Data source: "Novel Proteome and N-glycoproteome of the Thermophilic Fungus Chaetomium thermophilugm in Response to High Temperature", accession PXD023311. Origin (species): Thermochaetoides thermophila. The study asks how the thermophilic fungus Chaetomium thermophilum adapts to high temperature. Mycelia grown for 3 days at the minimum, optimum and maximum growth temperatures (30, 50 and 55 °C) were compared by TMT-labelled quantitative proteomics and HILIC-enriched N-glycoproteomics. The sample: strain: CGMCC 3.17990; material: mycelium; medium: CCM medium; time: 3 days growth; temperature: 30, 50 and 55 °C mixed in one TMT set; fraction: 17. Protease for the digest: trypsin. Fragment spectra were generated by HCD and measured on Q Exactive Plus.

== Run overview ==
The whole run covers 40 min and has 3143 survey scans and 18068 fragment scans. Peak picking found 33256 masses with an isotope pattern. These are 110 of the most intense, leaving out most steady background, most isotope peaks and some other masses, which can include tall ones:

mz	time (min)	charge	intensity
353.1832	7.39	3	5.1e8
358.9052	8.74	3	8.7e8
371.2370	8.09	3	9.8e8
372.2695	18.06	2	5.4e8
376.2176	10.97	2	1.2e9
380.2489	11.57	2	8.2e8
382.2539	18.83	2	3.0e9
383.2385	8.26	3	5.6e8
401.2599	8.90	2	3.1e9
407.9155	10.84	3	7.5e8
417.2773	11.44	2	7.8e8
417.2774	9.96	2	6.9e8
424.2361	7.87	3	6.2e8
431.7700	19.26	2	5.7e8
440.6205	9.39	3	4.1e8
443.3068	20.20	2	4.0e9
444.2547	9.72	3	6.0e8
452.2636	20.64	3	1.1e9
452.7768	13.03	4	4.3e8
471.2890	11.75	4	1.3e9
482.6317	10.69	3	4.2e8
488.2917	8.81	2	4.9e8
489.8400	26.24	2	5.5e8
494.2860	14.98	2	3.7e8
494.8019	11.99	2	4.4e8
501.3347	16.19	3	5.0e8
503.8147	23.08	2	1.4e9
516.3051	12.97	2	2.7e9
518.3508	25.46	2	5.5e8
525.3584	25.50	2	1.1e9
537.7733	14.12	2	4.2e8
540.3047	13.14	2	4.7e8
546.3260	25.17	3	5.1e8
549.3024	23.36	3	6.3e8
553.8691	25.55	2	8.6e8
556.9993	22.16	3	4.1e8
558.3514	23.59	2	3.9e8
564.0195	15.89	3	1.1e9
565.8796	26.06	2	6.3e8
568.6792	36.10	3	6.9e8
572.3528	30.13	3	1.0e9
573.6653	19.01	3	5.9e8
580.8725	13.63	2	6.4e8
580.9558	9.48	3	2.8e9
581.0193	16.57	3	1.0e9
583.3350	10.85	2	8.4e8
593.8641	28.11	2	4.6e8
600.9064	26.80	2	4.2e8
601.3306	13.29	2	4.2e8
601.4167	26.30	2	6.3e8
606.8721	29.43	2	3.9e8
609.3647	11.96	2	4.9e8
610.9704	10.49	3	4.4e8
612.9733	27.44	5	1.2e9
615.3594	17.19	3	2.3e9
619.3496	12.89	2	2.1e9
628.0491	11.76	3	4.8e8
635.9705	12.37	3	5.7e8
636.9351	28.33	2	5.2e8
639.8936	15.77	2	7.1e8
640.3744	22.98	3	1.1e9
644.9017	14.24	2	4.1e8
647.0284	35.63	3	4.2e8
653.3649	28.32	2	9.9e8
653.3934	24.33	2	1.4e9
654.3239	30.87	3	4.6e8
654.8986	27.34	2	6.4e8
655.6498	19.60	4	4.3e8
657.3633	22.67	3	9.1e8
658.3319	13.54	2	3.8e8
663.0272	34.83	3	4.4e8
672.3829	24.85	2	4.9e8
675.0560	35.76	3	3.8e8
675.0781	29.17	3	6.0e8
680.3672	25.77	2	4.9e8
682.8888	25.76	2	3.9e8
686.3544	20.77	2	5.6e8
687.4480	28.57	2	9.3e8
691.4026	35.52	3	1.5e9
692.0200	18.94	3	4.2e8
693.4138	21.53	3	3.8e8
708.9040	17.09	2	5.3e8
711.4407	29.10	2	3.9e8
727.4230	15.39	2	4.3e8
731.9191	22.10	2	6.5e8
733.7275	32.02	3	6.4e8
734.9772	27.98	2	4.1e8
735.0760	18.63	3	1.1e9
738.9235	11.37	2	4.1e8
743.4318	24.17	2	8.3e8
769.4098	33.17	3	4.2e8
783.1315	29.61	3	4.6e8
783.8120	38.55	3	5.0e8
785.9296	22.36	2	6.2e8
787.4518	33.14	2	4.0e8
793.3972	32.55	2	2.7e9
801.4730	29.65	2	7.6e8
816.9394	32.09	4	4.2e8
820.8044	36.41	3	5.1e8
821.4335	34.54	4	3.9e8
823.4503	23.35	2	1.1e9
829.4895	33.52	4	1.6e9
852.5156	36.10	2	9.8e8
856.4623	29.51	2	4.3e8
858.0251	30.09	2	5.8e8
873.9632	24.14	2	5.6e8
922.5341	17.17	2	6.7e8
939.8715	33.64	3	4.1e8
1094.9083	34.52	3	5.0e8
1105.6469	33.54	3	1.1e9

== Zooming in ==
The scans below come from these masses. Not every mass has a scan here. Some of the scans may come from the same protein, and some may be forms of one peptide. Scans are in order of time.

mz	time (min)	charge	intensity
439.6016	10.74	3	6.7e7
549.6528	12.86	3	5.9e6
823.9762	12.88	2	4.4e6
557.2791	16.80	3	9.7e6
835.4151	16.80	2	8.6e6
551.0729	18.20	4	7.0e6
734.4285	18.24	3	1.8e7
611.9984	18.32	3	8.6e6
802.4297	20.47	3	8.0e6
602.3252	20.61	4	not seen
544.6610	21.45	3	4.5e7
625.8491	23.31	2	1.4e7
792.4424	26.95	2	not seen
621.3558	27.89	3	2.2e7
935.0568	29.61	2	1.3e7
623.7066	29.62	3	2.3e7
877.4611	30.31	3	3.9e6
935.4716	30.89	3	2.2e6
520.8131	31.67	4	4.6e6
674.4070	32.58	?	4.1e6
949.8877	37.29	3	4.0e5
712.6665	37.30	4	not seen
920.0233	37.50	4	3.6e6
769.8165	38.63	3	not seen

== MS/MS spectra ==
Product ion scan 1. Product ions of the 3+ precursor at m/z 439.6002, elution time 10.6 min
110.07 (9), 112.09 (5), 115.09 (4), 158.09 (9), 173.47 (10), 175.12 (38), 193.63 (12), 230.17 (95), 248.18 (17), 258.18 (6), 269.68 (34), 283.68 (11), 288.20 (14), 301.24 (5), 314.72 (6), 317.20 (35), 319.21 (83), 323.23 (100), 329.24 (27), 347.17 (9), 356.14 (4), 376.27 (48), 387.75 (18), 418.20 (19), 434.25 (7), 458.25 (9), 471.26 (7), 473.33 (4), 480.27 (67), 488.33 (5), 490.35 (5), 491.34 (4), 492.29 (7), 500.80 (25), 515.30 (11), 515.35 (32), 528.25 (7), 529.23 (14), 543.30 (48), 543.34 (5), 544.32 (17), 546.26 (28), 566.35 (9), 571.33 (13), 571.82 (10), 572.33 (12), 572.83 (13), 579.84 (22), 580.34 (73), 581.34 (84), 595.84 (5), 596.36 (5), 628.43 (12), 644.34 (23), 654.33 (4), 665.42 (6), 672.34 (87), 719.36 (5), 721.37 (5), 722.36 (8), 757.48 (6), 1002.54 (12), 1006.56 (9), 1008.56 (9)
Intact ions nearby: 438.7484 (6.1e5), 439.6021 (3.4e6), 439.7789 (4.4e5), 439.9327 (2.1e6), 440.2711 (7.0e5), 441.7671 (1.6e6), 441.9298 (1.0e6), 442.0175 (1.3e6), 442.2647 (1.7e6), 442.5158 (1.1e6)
Peptide call: (+229.16)-SPEEIRK(+229.16) - possible, 45%; alternatively anything else - possible, 55%
Peak labels: 112.09 imm(R-NH3), 230.17 whole tag, 258.18 y2-NH3++, 314.72 y3-NH3++, 317.20 b1+, 323.23 y3++, 356.14 int(PEE), 376.27 y1+, 387.75 y4++, 471.26 b6++, 492.29 y6-NH3++, 500.80 y6++, 515.30 a3+, 515.35 y2-NH3+, 543.30 b3+, 628.43 y3-NH3+, 644.34 a4+, 654.33 b4-H2O+, 672.34 b4+

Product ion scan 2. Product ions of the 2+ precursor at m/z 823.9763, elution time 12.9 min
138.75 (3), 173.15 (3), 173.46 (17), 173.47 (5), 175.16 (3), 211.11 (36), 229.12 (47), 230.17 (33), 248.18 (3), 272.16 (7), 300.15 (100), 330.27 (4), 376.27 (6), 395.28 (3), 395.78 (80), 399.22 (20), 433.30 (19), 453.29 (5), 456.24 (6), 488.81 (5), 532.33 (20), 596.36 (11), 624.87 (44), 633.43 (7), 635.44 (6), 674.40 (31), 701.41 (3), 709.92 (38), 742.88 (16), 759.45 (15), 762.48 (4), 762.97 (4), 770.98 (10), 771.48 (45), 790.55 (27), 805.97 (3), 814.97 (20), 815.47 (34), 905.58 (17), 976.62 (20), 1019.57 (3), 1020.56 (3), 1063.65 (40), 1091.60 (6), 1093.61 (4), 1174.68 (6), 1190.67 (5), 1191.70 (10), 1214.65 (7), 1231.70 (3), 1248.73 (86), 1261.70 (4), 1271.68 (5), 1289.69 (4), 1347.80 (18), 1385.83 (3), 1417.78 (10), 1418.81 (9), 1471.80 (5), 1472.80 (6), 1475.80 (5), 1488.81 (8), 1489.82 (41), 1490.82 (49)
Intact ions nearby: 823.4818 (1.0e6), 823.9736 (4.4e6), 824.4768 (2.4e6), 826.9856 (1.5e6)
Peptide call: (+42.01)-SVAVGQSADK(+229.16)GK(+229.16) - confident, 99%
Peak labels: 211.11 b2-H2O+, 229.12 b2+, 230.17 whole tag, 272.16 a3+, 300.15 b3+, 376.27 y1+, 399.22 b4+, 433.30 y2+, 456.24 b5+, 532.33 y6++, 596.36 y7++, 624.87 y8++, 674.40 y9++, 701.41 y10-NH3++, 709.92 y10++, 759.45 y11++, 790.55 y3+, 814.97 parent-H2O++, 815.47 parent-NH3++, 905.58 y4+, 976.62 y5+, 1063.65 y6+, 1174.68 y7-NH3+, 1191.70 y7+, 1214.65 b10+, 1231.70 y8-NH3+, 1248.73 y8+, 1271.68 b11+, 1347.80 y9+

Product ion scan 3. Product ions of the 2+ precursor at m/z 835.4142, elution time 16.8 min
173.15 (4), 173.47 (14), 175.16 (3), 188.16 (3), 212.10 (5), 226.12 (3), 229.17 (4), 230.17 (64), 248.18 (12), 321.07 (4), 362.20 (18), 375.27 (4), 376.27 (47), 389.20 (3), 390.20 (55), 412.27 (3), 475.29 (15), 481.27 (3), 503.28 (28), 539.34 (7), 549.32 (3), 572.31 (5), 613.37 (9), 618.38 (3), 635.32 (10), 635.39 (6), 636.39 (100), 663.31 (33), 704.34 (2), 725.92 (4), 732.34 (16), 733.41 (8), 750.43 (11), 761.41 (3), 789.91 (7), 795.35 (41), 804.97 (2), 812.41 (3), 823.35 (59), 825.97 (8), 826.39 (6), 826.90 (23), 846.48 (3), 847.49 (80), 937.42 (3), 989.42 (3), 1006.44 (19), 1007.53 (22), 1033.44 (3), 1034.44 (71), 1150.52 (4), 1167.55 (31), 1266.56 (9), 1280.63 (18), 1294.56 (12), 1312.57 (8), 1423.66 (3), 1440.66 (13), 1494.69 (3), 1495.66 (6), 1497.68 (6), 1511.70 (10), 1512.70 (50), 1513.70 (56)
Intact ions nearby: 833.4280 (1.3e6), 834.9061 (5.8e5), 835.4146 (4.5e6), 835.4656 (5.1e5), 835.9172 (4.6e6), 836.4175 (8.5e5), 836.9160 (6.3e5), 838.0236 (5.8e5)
Peptide call: (+229.16)-C(+57.02)IC(+57.02)C(+57.02)PNPYK(+229.16) - confident, 99%
Peak labels: 212.10 int(PN), 230.17 whole tag, 321.07 int(C(+57.02)C(+57.02)), 362.20 a1+, 376.27 y1+, 390.20 b1+, 475.29 a2+, 503.28 b2+, 539.34 y2+, 618.38 y3-H2O+, 635.32 a3+, 636.39 y3+, 663.31 b3+, 733.41 y4-NH3+, 750.43 y4+, 795.35 a4+, 823.35 b4+, 826.90 parent-NH3++, 847.49 y5+, 1006.44 a6+, 1034.44 b6+, 1150.52 y7-NH3+, 1167.55 y7+, 1266.56 a8+, 1280.63 y8+, 1294.56 b8+

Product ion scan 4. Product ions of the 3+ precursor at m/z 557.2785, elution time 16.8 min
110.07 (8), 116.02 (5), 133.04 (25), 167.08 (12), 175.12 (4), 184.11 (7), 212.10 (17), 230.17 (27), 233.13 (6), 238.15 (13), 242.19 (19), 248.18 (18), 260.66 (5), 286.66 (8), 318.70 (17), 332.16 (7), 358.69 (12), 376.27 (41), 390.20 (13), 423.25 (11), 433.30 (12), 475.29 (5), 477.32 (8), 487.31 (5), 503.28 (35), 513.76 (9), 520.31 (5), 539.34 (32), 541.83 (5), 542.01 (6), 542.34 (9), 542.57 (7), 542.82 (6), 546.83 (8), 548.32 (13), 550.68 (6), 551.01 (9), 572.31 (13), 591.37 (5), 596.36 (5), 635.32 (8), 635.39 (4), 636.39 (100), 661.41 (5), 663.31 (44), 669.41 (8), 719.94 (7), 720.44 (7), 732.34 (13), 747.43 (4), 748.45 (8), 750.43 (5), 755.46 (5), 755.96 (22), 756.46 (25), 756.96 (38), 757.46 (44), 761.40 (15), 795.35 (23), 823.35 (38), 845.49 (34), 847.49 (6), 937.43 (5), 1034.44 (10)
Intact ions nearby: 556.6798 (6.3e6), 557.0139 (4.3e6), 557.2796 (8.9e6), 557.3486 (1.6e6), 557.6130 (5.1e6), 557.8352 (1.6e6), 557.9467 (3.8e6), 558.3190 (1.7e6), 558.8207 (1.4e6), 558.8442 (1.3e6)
Same neutral mass as scan 3, at another charge and at about the same time. The peaks in common include scan 3's b3+, b4+, b6+, y1+, y2+, y3+, y4+ and y5+.
Peptide call: (+229.16)-C(+57.02)IC(+57.02)C(+57.02)PNPYK(+229.16) - confident, 99%
Peak labels: 133.04 imm(C(cam)), 230.17 whole tag, 318.70 y3++, 376.27 y1+, 390.20 b1+, 475.29 a2+, 503.28 b2+, 539.34 y2+, 635.32 a3+, 636.39 y3+, 663.31 b3+, 750.43 y4+, 795.35 a4+, 823.35 b4+, 847.49 y5+, 1034.44 b6+

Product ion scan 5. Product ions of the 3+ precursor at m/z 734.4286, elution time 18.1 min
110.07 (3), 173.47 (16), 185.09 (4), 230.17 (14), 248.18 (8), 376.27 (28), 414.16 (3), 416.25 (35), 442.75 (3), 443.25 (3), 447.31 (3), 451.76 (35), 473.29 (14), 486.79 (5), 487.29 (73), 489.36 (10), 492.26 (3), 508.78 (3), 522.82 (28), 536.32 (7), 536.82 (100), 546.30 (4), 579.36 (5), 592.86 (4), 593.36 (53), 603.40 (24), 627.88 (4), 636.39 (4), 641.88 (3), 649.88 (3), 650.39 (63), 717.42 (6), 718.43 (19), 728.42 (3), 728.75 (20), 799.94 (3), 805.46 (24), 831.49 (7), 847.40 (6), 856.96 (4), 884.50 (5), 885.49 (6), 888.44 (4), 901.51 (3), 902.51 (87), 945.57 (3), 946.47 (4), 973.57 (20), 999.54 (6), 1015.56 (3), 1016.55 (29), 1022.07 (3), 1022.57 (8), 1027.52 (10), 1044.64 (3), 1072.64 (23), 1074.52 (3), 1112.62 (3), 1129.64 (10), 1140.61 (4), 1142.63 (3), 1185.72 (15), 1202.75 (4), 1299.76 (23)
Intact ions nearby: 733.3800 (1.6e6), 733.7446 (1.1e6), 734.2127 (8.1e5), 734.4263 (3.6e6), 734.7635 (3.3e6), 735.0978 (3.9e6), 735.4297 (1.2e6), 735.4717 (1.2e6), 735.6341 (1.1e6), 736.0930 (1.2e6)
Peptide call: (+229.16)-K(+229.16)EDAAVLNPSDNLK(+229.16) - confident, 99%
Peak labels: 185.09 int(PS), 230.17 whole tag, 376.27 y1+, 414.16 int(NPSD), 416.25 b3++, 442.75 y6-H2O++, 443.25 y6-NH3++, 451.76 y6++, 487.29 b5++, 489.36 y2+, 508.78 y7++, 536.82 b6++, 593.36 b7++, 603.40 y3+, 641.88 b8-NH3++, 650.39 b8++, 718.43 y4+, 728.42 parent-H2O+++, 728.75 parent-NH3+++, 799.94 b11++, 805.46 y5+, 831.49 b3+, 856.96 b12++, 884.50 y6-H2O+, 902.51 y6+, 945.57 a5+, 973.57 b5+, 1016.55 y7+, 1044.64 a6+, 1072.64 b6+, 1112.62 y8-NH3+, 1129.64 y8+, 1185.72 b7+, 1299.76 b8+

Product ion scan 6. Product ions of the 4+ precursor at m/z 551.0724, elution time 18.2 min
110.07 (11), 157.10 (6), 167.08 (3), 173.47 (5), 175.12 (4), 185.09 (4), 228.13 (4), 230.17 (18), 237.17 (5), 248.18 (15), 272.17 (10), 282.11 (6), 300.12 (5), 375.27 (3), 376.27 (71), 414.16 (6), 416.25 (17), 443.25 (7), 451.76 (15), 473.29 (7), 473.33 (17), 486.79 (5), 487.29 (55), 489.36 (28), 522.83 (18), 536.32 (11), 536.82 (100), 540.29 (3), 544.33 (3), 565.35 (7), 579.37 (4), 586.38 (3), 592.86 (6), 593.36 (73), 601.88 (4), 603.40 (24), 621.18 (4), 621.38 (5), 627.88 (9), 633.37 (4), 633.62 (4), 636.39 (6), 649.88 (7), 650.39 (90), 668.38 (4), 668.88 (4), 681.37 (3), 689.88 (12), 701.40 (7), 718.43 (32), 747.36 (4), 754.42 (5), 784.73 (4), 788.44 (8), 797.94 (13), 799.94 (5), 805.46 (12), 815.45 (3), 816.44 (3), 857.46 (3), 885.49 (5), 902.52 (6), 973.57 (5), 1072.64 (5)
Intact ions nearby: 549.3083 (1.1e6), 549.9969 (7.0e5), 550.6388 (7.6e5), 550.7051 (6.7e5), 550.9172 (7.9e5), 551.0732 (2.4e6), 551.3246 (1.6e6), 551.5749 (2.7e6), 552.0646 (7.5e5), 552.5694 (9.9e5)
The same neutral mass as scan 5, in a different charge state and at about the same time. Recurring here: that scan's b7++, b8++, b11++, y1+, y2+, y3+, y4+ and y5+.
Peptide call: (+229.16)-K(+229.16)EDAAVLNPSDNLK(+229.16) - confident, 99%
Peak labels: 157.10 int(PS-CO), 167.08 int(PS-H2O), 185.09 int(PS), 228.13 int(LN), 230.17 whole tag, 282.11 int(PSD-H2O), 300.12 int(PSD), 376.27 y1+, 414.16 int(NPSD), 416.25 b3++, 443.25 y6-NH3++, 487.29 b5++, 489.36 y2+, 536.82 b6++, 586.38 y3-NH3+, 593.36 b7++, 603.40 y3+, 650.39 b8++, 701.40 y4-NH3+, 718.43 y4+, 788.44 y5-NH3+, 799.94 b11++, 805.46 y5+, 885.49 y6-NH3+, 973.57 b5+, 1072.64 b6+

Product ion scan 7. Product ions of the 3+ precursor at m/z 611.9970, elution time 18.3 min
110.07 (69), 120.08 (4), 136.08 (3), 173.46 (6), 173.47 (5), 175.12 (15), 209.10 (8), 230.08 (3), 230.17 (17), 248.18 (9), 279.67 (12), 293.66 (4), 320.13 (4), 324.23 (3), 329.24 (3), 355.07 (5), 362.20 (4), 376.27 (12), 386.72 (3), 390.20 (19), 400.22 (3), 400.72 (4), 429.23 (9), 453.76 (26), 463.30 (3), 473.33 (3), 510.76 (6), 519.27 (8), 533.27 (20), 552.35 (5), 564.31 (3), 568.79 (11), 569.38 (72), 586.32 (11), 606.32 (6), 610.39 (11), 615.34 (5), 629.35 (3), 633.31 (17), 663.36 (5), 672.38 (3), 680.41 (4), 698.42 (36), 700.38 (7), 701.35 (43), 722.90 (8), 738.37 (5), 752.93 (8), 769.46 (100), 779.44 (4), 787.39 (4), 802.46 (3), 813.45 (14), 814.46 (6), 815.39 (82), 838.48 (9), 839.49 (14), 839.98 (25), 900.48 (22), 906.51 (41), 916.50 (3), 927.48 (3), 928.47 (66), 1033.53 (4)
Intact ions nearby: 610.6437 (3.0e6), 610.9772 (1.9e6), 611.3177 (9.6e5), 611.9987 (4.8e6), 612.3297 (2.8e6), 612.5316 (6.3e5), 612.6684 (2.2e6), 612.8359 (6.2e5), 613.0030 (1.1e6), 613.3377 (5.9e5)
Peptide call: (+229.16)-C(+57.02)PVDNLHAEPLIAR - confident, 99%
Peak labels: 110.07 imm(H), 175.12 y1+, 209.10 int(HA), 230.08 int(DN), 230.17 whole tag, 324.23 int(PLI), 362.20 a1+, 390.20 b1+, 453.76 y8++, 533.27 b7++, 552.35 y5-NH3+, 568.79 b8++, 569.38 y5+, 586.32 b3+, 606.32 parent-NH3+++, 633.31 b9++, 680.41 y6-H2O+, 698.42 y6+, 701.35 b4+, 722.90 y13++, 738.37 b11++, 769.46 y7+, 787.39 a5+, 815.39 b5+, 900.48 a6+, 906.51 y8+, 928.47 b6+

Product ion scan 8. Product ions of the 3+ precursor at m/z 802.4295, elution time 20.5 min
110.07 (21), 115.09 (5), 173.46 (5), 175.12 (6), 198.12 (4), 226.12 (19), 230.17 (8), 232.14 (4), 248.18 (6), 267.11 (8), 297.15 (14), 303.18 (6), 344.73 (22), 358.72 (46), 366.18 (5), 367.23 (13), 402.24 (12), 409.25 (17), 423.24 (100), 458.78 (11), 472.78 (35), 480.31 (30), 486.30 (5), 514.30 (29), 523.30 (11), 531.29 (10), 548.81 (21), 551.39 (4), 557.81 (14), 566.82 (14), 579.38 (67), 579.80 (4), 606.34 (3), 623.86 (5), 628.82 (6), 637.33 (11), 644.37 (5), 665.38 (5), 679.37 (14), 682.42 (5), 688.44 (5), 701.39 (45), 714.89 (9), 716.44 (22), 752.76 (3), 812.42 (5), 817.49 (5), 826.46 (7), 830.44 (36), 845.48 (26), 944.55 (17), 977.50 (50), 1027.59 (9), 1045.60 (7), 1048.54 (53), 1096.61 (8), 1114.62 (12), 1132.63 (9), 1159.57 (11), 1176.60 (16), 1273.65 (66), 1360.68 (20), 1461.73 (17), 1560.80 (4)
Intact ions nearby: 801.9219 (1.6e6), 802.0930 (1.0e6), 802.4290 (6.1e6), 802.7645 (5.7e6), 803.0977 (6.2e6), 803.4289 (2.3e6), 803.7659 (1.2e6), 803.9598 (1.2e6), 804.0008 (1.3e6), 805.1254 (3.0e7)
Peptide call: (+229.16)-HLVHEVTSPQAFEGLEVAGR - confident, 99%
Peak labels: 110.07 imm(H), 175.12 y1+, 198.12 int(PQ-CO), 226.12 int(PQ), 230.17 whole tag, 232.14 y2+, 267.11 int(HE), 297.15 int(PQA), 303.18 y3+, 358.72 b4++, 366.18 int(VHE), 367.23 b1+, 402.24 y4+, 423.24 b5++, 472.78 b6++, 480.31 b2+, 514.30 b7-H2O++, 523.30 b7++, 531.29 y5+, 551.39 a3+, 557.81 b8-H2O++, 566.82 b8++, 579.38 b3+, 579.80 y11-H2O++, 606.34 b9-H2O++, 628.82 y12-NH3++, 637.33 y12++, 644.37 y6+, 679.37 b10++, 688.44 a4+, 701.39 y7+, 714.89 b11++, 716.44 b4+, 812.42 y8-H2O+, 817.49 a5+, 830.44 y8+, 845.48 b5+, 944.55 b6+, 977.50 y9+, 1027.59 b7-H2O+, 1045.60 b7+, 1048.54 y10+, 1114.62 b8-H2O+, 1132.63 b8+, 1159.57 y11-NH3+, 1176.60 y11+, 1273.65 y12+, 1360.68 y13+, 1461.73 y14+, 1560.80 y15+

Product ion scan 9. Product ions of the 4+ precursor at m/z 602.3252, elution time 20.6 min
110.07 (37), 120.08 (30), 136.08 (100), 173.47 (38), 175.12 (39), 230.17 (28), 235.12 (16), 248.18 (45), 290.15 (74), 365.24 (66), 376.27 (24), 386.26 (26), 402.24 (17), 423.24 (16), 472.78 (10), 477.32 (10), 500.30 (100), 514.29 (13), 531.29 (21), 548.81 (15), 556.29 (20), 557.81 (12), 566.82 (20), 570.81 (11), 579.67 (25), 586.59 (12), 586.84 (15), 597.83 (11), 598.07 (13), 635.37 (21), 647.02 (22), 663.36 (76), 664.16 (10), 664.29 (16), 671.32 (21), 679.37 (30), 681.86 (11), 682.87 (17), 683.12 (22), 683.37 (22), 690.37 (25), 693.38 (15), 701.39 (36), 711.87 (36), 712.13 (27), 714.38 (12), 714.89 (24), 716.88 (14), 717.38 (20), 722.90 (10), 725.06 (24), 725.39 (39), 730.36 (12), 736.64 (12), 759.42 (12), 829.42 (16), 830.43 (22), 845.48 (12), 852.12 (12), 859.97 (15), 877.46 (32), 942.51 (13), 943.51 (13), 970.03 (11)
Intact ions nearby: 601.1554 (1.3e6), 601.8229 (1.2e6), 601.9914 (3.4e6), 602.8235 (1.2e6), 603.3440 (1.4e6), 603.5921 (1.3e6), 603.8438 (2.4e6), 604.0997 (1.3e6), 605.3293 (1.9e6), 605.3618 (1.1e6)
Peptide call: (+229.16)-HLVHEVTSPQAFEGLEVAGR selected as M+1 - confident, 99%
Peak labels: 110.07 imm(H), 120.08 imm(F), 175.12 y1+, 230.17 whole tag, 402.24 y4+, 423.24 b5++, 472.78 b6++, 514.29 b7-H2O++, 531.29 y5+, 557.81 b8-H2O++, 566.82 b8++, 679.37 b10++, 701.39 y7+, 714.89 b11++, 725.39 b18+++, 830.43 y8+, 845.48 b5+

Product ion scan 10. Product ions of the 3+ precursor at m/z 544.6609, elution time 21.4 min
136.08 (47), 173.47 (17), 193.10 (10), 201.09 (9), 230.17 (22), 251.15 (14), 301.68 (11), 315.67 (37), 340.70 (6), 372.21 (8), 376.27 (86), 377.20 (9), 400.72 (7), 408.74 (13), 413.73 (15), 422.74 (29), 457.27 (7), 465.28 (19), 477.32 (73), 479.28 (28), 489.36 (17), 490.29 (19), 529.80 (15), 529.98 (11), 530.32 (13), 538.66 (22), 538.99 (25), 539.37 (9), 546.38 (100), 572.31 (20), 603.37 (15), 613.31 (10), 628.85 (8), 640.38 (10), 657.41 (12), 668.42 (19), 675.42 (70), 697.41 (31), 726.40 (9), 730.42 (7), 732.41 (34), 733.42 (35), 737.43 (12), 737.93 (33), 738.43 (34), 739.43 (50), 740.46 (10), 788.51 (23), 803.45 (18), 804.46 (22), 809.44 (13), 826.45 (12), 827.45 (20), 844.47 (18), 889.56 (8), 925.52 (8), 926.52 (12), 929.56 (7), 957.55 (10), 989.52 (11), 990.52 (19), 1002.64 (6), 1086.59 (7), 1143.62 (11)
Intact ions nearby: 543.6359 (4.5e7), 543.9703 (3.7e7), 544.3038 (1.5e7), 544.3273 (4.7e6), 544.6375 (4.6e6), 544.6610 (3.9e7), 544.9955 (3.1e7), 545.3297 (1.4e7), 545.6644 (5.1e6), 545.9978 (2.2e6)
Peptide call: (+229.16)-RDELTLEGLK(+229.16) - confident, 99%
Peak labels: 230.17 whole tag, 251.15 b2++, 315.67 b3++, 372.21 b4++, 376.27 y1+, 413.73 b5-H2O++, 422.74 b5++, 457.27 int(ELTL), 479.28 b6++, 489.36 y2+, 538.66 parent-H2O+++, 538.99 parent-H2O+++ M+1, 546.38 y3+, 572.31 b8++, 613.31 b3-NH3+, 628.85 b9++, 657.41 y4-H2O+, 675.42 y4+, 726.40 b4-NH3+, 788.51 y5+, 827.45 b5-NH3+, 844.47 b5+, 889.56 y6+, 929.56 a6+, 957.55 b6+, 1002.64 y7+, 1086.59 b7+, 1143.62 b8+
Probable second peptide in the scan: (+229.16)-M(+15.99)LLEAEGYTK(+229.16)/3 at m/z 543.64, with 477.32 y2+, 490.29 b2+, 603.37 b3+, 640.38 y3+, 697.41 y4+, 732.41 b4+, 803.45 b5+, 826.45 y5+, 989.52 b7+

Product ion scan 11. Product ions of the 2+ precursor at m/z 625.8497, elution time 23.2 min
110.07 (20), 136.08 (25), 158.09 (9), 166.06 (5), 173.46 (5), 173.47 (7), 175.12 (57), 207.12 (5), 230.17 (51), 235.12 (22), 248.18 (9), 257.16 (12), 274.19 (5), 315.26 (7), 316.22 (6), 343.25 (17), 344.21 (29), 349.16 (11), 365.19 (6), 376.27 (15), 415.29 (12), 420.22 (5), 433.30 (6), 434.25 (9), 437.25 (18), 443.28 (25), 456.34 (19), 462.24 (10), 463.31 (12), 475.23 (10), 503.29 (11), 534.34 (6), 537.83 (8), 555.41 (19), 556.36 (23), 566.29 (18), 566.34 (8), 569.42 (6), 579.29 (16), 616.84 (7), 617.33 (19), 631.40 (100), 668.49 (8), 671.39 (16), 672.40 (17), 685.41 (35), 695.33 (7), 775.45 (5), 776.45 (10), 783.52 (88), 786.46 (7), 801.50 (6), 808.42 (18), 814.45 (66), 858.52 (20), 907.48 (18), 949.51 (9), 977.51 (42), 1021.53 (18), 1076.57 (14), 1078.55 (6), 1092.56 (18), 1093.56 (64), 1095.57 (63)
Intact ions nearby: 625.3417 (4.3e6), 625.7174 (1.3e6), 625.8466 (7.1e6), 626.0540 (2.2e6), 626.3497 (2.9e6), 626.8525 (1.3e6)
Peptide call: (+229.16)-NVLEEYVR - confident, 99%
Peak labels: 136.08 imm(Y), 158.09 y1-NH3+, 175.12 y1+, 230.17 whole tag, 257.16 y2-NH3+, 274.19 y2+, 316.22 a1+, 344.21 b1+, 415.29 a2+, 420.22 y3-NH3+, 437.25 y3+, 443.28 b2+, 556.36 b3+, 566.29 y4+, 616.84 parent-H2O++, 617.33 parent-NH3++, 685.41 b4+, 695.33 y5+, 786.46 a5+, 808.42 y6+, 814.45 b5+, 907.48 y7+, 949.51 a6+, 977.51 b6+, 1076.57 b7+
Probable second peptide in the scan: (+229.16)-IIVIDPHGGIPASK(+229.16)/3 at m/z 625.72, with 376.27 y1+, 456.34 b2+, 463.31 y2+, 534.34 y3+, 555.41 b3+, 631.40 y4+, 668.49 b4+, 783.52 b5+, 801.50 y6+, 858.52 y7+

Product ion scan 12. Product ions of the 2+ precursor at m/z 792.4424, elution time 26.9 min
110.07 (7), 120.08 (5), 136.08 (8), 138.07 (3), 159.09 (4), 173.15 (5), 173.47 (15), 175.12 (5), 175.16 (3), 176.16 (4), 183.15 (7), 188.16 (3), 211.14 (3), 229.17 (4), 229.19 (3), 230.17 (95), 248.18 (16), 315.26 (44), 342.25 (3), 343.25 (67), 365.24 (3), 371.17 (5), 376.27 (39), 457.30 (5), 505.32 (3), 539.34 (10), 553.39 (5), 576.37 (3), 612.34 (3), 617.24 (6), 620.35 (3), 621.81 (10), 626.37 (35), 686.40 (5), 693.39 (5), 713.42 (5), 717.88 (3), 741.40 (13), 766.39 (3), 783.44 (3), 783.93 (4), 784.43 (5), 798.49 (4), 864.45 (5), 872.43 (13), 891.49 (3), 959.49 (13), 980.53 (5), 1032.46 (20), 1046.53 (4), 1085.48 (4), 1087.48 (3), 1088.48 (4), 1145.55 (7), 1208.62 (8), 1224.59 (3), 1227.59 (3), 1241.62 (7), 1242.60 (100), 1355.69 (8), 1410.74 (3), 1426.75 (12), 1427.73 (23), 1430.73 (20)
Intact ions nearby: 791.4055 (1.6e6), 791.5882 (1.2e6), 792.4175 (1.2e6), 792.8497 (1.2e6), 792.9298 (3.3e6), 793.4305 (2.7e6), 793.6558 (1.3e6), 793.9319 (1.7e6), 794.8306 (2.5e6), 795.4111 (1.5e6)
Peptide call: (+229.16)-LNFGMVTTDK(+229.16) - probable, 95%
Peak labels: 120.08 imm(F), 230.17 whole tag, 315.26 a1+, 343.25 b1+, 376.27 y1+, 457.30 b2+, 576.37 a3+, 693.39 y4+, 783.44 parent-H2O++, 783.93 parent-NH3++, 784.43 parent-NH3++ M+1, 891.49 b6+, 980.53 y7+, 1208.62 b9+, 1241.62 y9+

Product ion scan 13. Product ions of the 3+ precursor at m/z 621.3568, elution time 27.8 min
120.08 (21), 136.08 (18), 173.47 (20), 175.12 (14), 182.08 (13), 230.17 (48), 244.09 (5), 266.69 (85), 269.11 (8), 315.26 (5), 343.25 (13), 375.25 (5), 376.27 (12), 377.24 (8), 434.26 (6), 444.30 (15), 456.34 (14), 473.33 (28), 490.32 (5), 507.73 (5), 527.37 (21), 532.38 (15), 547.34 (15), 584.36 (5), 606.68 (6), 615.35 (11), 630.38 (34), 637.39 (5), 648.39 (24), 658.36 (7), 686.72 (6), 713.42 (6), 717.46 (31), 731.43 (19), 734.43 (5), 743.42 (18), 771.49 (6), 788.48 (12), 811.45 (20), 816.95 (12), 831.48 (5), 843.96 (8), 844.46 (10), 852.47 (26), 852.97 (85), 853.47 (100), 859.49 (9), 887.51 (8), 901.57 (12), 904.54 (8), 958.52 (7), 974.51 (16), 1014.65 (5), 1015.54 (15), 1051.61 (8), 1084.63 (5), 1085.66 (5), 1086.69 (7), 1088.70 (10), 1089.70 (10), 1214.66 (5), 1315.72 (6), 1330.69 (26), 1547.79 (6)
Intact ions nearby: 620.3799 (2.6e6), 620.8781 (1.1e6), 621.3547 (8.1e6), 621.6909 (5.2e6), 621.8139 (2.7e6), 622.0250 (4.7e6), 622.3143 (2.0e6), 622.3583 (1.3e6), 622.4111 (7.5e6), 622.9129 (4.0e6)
Peptide call: (+229.16)-FGITYFGLSDK(+229.16)R - confident, 99%
Peak labels: 120.08 imm(F), 136.08 imm(Y), 175.12 y1+, 230.17 whole tag, 266.69 y2++, 377.24 b1+, 434.26 b2+, 532.38 y2+, 547.34 b3+, 615.35 parent-H2O+++, 630.38 b4-H2O+, 648.39 b4+, 658.36 y9++, 734.43 y4+, 743.42 y11++, 811.45 b5+, 887.51 y6-NH3+, 904.54 y6+, 958.52 b6+, 1015.54 b7+, 1051.61 y7+, 1214.66 y8+, 1315.72 y9+, 1330.69 b10+

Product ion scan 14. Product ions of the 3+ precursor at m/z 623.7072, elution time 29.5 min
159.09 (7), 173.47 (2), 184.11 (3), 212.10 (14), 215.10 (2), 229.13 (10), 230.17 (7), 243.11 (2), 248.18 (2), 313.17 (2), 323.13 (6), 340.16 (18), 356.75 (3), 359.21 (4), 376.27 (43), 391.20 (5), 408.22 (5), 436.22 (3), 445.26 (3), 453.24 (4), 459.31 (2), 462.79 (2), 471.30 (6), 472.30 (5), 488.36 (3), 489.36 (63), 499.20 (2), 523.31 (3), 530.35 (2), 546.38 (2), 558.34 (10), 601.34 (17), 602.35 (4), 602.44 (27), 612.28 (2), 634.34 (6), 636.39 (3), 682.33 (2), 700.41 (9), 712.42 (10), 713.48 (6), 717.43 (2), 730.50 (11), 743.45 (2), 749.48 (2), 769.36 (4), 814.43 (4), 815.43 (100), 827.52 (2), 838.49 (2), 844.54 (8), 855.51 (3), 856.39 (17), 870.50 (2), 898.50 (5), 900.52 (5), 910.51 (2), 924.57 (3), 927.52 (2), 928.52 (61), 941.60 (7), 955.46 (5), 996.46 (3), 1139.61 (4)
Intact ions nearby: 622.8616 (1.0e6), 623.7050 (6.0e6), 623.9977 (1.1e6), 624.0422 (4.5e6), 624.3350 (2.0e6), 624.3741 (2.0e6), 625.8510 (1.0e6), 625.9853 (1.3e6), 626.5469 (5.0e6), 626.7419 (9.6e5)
Peptide call: (+229.16)-EIEVDLPNQLIK(+229.16) - confident, 99%
Peak labels: 184.11 int(PN-CO), 212.10 int(PN), 215.10 int(VD), 230.17 whole tag, 243.11 int(NQ), 340.16 int(PNQ), 359.21 b1+, 376.27 y1+, 453.24 int(LPNQ), 462.79 y6-NH3++, 471.30 y6++, 472.30 b2+, 489.36 y2+, 601.34 b3+, 602.44 y3+, 700.41 b4+, 713.48 y4-NH3+, 730.50 y4+, 815.43 b5+, 827.52 y5-NH3+, 844.54 y5+, 900.52 a6+, 910.51 b6-H2O+, 924.57 y6-NH3+, 928.52 b6+, 941.60 y6+, 1139.61 b8+

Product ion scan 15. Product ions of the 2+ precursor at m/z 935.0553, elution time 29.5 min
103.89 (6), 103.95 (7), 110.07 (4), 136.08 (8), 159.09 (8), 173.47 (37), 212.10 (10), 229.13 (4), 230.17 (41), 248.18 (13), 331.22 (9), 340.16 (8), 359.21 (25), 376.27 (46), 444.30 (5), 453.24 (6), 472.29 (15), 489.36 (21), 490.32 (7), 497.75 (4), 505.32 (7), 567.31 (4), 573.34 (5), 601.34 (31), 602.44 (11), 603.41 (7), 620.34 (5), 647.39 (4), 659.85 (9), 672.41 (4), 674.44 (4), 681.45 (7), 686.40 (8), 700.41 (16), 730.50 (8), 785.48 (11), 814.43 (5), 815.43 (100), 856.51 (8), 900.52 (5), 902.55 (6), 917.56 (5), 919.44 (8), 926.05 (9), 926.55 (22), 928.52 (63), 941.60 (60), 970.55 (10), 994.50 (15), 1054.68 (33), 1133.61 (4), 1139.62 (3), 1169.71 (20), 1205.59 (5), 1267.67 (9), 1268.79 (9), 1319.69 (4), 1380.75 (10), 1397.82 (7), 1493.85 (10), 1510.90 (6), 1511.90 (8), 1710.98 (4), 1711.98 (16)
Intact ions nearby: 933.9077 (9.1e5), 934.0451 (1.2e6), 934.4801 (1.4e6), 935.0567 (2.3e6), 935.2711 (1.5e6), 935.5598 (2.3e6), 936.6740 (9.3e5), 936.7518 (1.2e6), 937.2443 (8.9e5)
The same neutral mass as scan 14, at another charge and at about the same time. Recurring here: scan 14's b5+, b6+, b8+, y1+, y2+, y3+, y4+ and y6+.
Peptide call: (+229.16)-EIEVDLPNQLIK(+229.16) - confident, 99%
Peak labels: 212.10 int(PN), 230.17 whole tag, 331.22 a1+, 340.16 int(PNQ), 359.21 b1+, 376.27 y1+, 444.30 a2+, 453.24 int(LPNQ), 472.29 b2+, 489.36 y2+, 573.34 a3+, 601.34 b3+, 602.44 y3+, 672.41 a4+, 700.41 b4+, 730.50 y4+, 815.43 b5+, 900.52 a6+, 926.05 parent-H2O++, 926.55 parent-NH3++, 928.52 b6+, 941.60 y6+, 1054.68 y7+, 1139.62 b8+, 1169.71 y8+, 1267.67 b9+, 1380.75 b10+, 1397.82 y10+, 1493.85 b11+, 1510.90 y11+, 1511.90 y11+ M+1

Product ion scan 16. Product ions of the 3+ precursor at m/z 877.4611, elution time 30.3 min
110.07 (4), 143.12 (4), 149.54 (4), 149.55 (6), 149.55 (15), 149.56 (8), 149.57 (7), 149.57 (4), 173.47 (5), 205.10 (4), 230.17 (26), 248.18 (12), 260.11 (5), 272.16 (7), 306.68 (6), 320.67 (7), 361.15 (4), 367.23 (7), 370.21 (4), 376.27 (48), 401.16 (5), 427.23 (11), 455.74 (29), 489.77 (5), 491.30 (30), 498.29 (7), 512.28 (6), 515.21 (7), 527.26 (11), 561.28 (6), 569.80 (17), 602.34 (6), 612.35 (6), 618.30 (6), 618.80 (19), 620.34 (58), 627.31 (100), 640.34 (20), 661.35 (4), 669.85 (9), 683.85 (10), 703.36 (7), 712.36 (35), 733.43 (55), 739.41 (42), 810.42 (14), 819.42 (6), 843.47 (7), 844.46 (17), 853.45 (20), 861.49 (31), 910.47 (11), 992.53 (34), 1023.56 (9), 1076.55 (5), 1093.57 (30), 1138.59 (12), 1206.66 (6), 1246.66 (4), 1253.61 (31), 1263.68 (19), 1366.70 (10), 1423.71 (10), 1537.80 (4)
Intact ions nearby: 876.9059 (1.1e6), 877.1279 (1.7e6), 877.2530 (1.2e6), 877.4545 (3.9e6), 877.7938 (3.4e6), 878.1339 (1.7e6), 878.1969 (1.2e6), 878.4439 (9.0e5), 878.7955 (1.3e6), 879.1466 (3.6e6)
Peptide call: (+229.16)-HC(+57.02)LVNGLDDIGLTMQLEDK(+229.16) selected as M+1 - confident, 99%
Peak labels: 110.07 imm(H), 230.17 whole tag, 260.11 int(MQ), 272.16 int(GLT), 320.67 b3++, 361.15 int(TMQ), 367.23 b1+, 370.21 b4++, 376.27 y1+, 401.16 int(GLDD), 427.23 b5++, 455.74 b6++, 491.30 y2+, 512.28 b7++, 527.26 b2+, 561.28 b8-NH3++, 569.80 b8++, 612.35 a3+, 618.30 b9-H2O++, 618.80 b9-NH3++, 620.34 y3+, 627.31 b9++, 640.34 b3+, 683.85 b10++, 703.36 b11-H2O++, 712.36 b11++, 733.43 y4+, 739.41 b4+, 810.42 b13-H2O++, 819.42 b13++, 843.47 y5-H2O+, 844.46 y5-NH3+, 853.45 b5+, 861.49 y5+, 910.47 b6+, 992.53 y6+, 1023.56 b7+, 1076.55 y7-NH3+, 1093.57 y7+, 1138.59 b8+, 1206.66 y8+, 1246.66 y9-NH3+, 1253.61 b9+, 1263.68 y9+, 1366.70 b10+, 1423.71 b11+

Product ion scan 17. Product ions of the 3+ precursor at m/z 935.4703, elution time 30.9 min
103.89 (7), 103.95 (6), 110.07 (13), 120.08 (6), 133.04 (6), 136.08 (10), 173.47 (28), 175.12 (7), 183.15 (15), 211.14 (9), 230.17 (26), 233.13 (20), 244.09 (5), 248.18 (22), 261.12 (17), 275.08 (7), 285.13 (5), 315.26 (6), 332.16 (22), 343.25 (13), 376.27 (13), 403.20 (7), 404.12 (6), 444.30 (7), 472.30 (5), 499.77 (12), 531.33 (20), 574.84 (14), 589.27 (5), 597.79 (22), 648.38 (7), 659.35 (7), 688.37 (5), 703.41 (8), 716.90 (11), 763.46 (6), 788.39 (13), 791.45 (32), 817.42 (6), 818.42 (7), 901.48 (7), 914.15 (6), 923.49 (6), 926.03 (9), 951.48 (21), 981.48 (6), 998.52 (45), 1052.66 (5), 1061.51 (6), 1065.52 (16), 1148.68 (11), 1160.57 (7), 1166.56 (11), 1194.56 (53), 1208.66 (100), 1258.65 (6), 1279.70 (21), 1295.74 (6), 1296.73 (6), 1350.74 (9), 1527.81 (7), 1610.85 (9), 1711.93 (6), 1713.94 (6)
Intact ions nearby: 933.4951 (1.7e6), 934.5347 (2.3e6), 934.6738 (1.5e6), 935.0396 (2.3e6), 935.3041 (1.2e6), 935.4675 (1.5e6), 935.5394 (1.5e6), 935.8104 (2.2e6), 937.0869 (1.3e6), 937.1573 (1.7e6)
Peptide call: (+229.16)-LTSPYC(+57.02)NEPYAAPLPIEEAAAAAR - confident, 99%
Peak labels: 133.04 imm(C(cam)), 136.08 imm(Y), 175.12 y1+, 183.15 int(PL-CO), 211.14 int(PL), 230.17 whole tag, 233.13 int(PY-CO), 244.09 int(NE), 261.12 int(PY), 275.08 int(C(+57.02)N), 315.26 a1+, 332.16 int(PYA), 343.25 b1+, 403.20 int(PYAA), 404.12 int(C(+57.02)NE), 444.30 b2+, 499.77 y10++, 531.33 b3+, 659.35 y7+, 763.46 a5+, 788.39 y8+, 791.45 b5+, 901.48 y9+, 923.49 a6+, 951.48 b6+, 998.52 y10+, 1065.52 b7+, 1166.56 a8+, 1194.56 b8+, 1208.66 y12+, 1279.70 y13+, 1350.74 y14+, 1610.85 y16+

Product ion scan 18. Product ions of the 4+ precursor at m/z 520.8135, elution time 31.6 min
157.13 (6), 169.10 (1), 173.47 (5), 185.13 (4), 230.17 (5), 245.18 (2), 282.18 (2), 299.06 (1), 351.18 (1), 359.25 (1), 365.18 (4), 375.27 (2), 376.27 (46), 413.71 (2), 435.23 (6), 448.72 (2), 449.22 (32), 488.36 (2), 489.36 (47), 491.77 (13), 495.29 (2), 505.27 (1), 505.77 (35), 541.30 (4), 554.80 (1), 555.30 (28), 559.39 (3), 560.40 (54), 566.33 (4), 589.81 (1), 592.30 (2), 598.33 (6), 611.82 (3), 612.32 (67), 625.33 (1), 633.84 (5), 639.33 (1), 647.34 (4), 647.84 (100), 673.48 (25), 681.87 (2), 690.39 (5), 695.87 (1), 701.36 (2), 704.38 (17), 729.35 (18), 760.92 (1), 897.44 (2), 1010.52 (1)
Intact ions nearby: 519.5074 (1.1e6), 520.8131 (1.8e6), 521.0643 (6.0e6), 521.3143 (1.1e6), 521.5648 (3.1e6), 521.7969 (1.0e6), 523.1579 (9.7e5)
Peptide call: none found

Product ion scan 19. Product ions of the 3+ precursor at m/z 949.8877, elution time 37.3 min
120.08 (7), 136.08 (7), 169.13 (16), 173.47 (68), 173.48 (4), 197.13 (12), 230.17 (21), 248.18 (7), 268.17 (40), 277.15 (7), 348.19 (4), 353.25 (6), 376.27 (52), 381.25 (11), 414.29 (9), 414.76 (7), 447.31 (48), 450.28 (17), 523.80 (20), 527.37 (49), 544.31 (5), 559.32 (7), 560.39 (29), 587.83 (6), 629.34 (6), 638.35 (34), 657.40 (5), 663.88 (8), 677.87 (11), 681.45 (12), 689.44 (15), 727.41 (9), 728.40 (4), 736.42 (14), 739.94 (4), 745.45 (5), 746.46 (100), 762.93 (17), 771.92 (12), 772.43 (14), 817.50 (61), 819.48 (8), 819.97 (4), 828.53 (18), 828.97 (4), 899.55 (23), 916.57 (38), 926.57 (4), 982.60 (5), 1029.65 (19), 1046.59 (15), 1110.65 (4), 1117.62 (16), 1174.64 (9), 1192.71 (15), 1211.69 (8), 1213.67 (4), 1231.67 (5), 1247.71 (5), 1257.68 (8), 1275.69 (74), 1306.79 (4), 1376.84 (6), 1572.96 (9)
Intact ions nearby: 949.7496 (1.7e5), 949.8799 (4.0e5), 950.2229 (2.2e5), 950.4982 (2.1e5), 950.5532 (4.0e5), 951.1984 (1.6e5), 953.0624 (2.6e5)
Peptide call: (+229.16)-ALLPGFAM(+15.99)AGTPVALYLVAGELAK(+229.16) - confident, 99%
Peak labels: 120.08 imm(F), 136.08 imm(Y), 169.13 int(PV-CO), 197.13 int(PV), 230.17 whole tag, 268.17 int(LPG), 277.15 int(LY), 348.19 int(ALY), 376.27 y1+, 381.25 int(LLPG), 414.29 b2+, 447.31 y2+, 527.37 b3+, 544.31 int(PVALY), 560.39 y3+, 657.40 int(PVALYL), 681.45 b5+, 689.44 y4+, 746.46 y5+, 817.50 y6+, 828.53 b6+, 899.55 b7+, 916.57 y7+, 1029.65 y8+, 1046.59 b8+, 1110.65 b10-CH4SO+, 1117.62 b9+, 1174.64 b10+, 1192.71 y9+, 1211.69 b11-CH4SO+, 1247.71 a11+, 1257.68 b11-H2O+, 1275.69 b11+, 1376.84 y11+, 1572.96 y13+

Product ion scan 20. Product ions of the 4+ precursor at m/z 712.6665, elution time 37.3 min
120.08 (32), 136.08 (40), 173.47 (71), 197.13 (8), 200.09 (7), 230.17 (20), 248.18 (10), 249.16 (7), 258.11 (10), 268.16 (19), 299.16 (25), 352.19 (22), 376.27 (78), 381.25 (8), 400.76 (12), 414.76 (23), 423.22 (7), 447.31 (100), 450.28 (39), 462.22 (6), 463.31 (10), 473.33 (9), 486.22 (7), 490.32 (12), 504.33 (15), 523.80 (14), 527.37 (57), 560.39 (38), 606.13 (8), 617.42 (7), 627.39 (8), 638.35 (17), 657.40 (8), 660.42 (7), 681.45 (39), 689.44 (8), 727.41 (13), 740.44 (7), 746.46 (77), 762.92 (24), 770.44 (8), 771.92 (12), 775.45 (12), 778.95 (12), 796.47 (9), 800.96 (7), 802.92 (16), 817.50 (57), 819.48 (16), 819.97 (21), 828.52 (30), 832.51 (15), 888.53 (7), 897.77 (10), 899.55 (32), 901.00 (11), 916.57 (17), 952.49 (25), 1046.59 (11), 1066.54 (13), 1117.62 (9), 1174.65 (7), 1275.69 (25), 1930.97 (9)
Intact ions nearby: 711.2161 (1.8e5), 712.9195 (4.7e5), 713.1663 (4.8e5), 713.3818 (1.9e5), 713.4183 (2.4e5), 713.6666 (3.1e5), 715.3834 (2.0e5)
The same neutral mass as scan 19, at another charge and at about the same time. Recurring here: that scan's b11+, y1+, y2+, y3+, y4+, y5+, y6+ and y7+.
Peptide call: (+229.16)-ALLPGFAM(+15.99)AGTPVALYLVAGELAK(+229.16) - confident, 99%
Peak labels: 120.08 imm(F), 136.08 imm(Y), 197.13 int(PV), 230.17 whole tag, 258.11 int(AGE), 268.16 int(LPG), 376.27 y1+, 381.25 int(LLPG), 447.31 y2+, 527.37 b3+, 560.39 y3+, 657.40 int(PVALYL), 681.45 b5+, 689.44 y4+, 746.46 y5+, 817.50 y6+, 828.52 b6+, 899.55 b7+, 916.57 y7+, 1046.59 b8+, 1117.62 b9+, 1174.65 b10+, 1275.69 b11+

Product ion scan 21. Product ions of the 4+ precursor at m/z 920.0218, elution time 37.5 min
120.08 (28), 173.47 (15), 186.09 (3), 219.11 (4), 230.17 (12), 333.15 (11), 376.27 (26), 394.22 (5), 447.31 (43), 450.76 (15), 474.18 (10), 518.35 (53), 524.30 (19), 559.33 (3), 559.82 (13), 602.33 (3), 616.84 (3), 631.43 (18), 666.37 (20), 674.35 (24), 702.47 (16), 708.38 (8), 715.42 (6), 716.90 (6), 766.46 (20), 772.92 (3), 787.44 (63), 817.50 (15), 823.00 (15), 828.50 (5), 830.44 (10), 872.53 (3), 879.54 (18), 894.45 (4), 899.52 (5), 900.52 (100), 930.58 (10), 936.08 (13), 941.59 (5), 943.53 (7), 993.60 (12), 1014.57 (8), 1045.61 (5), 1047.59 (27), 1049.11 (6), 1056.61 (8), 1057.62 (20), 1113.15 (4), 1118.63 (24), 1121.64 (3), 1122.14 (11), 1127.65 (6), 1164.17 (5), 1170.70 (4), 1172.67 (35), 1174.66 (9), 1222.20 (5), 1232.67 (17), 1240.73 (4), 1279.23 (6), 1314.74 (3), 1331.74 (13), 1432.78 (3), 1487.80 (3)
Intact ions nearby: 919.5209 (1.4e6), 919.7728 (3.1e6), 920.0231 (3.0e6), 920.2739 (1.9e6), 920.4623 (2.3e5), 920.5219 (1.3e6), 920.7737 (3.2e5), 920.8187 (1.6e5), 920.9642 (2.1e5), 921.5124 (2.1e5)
Peptide call: none found

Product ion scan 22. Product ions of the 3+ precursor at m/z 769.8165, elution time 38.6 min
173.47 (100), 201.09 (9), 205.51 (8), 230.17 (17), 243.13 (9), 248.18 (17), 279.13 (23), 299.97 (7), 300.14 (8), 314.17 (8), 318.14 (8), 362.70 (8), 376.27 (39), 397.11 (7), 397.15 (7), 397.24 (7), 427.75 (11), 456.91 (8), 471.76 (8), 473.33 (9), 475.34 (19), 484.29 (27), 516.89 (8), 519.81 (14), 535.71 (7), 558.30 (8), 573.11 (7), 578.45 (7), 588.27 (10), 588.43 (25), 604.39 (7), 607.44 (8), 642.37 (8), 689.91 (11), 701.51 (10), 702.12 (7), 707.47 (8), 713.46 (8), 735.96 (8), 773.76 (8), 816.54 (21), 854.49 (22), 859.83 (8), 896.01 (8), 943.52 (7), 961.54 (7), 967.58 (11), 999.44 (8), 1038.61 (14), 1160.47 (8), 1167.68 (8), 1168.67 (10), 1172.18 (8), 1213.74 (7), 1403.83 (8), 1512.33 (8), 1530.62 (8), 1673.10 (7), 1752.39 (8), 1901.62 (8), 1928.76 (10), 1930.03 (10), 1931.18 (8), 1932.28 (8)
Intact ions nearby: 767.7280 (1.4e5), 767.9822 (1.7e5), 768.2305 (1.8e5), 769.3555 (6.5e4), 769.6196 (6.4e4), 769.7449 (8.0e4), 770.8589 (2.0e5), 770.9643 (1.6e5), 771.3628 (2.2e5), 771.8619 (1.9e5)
Peptide call: (+229.16)-NPNVSLLALNLLDILVK(+229.16) - confident, 99%
Peak labels: 230.17 whole tag, 376.27 y1+, 475.34 y2+, 588.43 y3+, 701.51 y4+, 816.54 y5+, 854.49 b6+, 967.58 b7+, 1038.61 b8+

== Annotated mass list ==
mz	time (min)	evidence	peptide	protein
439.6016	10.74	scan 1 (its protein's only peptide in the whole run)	(+229.16)-SPEEIRK(+229.16) (only a guess)	E3 ubiquitin ligase complex SCF subunit (G0S6W5), if the peptide is right (rests on one peptide)
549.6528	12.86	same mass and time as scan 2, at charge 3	(+42.01)-SVAVGQSADK(+229.16)GK(+229.16)	Prohibitin-like protein (G0RYG3)
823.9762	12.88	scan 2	(+42.01)-SVAVGQSADK(+229.16)GK(+229.16)	Prohibitin-like protein (G0RYG3)
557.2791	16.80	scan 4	(+229.16)-C(+57.02)IC(+57.02)C(+57.02)PNPYK(+229.16)	Prohibitin-like protein (G0RYG3)
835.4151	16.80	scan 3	(+229.16)-C(+57.02)IC(+57.02)C(+57.02)PNPYK(+229.16)	Prohibitin-like protein (G0RYG3)
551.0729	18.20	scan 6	(+229.16)-K(+229.16)EDAAVLNPSDNLK(+229.16)	Putative ADP-ribosylation factor-binding protein (G0S2J7)
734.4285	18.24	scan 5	(+229.16)-K(+229.16)EDAAVLNPSDNLK(+229.16)	Putative ADP-ribosylation factor-binding protein (G0S2J7)
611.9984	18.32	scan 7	(+229.16)-C(+57.02)PVDNLHAEPLIAR	Ribose-phosphate pyrophosphokinase 1 (G0S554)
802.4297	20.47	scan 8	(+229.16)-HLVHEVTSPQAFEGLEVAGR	3-isopropylmalate dehydratase (G0S3Q4)
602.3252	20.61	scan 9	(+229.16)-HLVHEVTSPQAFEGLEVAGR selected as M+1	3-isopropylmalate dehydratase (G0S3Q4)
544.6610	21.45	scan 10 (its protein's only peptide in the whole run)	(+229.16)-RDELTLEGLK(+229.16)	RNA helicase (G0S768) (rests on one peptide)
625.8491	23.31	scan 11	(+229.16)-NVLEEYVR	Uncharacterized protein (G0SEX6)
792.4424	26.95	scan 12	(+229.16)-LNFGMVTTDK(+229.16)	Ribose-phosphate pyrophosphokinase 1 (G0S554)
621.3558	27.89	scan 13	(+229.16)-FGITYFGLSDK(+229.16)R	3-isopropylmalate dehydratase (G0S3Q4)
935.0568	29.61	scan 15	(+229.16)-EIEVDLPNQLIK(+229.16)	3-isopropylmalate dehydratase (G0S3Q4)
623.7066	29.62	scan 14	(+229.16)-EIEVDLPNQLIK(+229.16)	3-isopropylmalate dehydratase (G0S3Q4)
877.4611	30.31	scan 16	(+229.16)-HC(+57.02)LVNGLDDIGLTMQLEDK(+229.16) selected as M+1	3-isopropylmalate dehydratase (G0S3Q4)
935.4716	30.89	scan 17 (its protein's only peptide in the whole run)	(+229.16)-LTSPYC(+57.02)NEPYAAPLPIEEAAAAAR	Phosphatidic acid phosphatase type 2/haloperoxidase domain-containing protein (G0SEL0) (rests on one peptide)
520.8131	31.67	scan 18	unknown	-
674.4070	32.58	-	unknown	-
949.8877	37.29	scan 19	(+229.16)-ALLPGFAM(+15.99)AGTPVALYLVAGELAK(+229.16)	Uncharacterized protein (G0SEX6)
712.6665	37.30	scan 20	(+229.16)-ALLPGFAM(+15.99)AGTPVALYLVAGELAK(+229.16)	Uncharacterized protein (G0SEX6)
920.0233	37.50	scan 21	unknown	-
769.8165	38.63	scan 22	(+229.16)-NPNVSLLALNLLDILVK(+229.16)	Putative ADP-ribosylation factor-binding protein (G0S2J7)

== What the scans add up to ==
- Scans 2, 3 and 4: 2 peptides of Prohibitin-like protein (CTHT_0006590, G0RYG3, Chaetomium thermophilum). These scans cover residues 2-13 and 79-87 of its 361 residues.
- Scans 5, 6 and 22: 2 peptides of Putative ADP-ribosylation factor-binding protein (CTHT_0017470, G0S2J7, Chaetomium thermophilum). These scans cover residues 75-91 and 172-185 of its 644 residues.
- Scans 7 and 12: 2 peptides of Ribose-phosphate pyrophosphokinase 1 (CTHT_0032280, G0S554, Chaetomium thermophilum). These scans cover residues 140-153 and 187-196 of its 513 residues.
- Scans 8, 9, 13, 14, 15 and 16: 4 peptides of 3-isopropylmalate dehydratase (CTHT_0030240, G0S3Q4, Chaetomium thermophilum). These scans cover residues 36-55, 105-116, 684-695 and 713-731 of its 783 residues.
- Scans 11, 19 and 20: 2 peptides of Uncharacterized protein (CTHT_0060050, G0SEX6, Chaetomium thermophilum). These scans cover residues 187-194 and 282-305 of its 416 residues.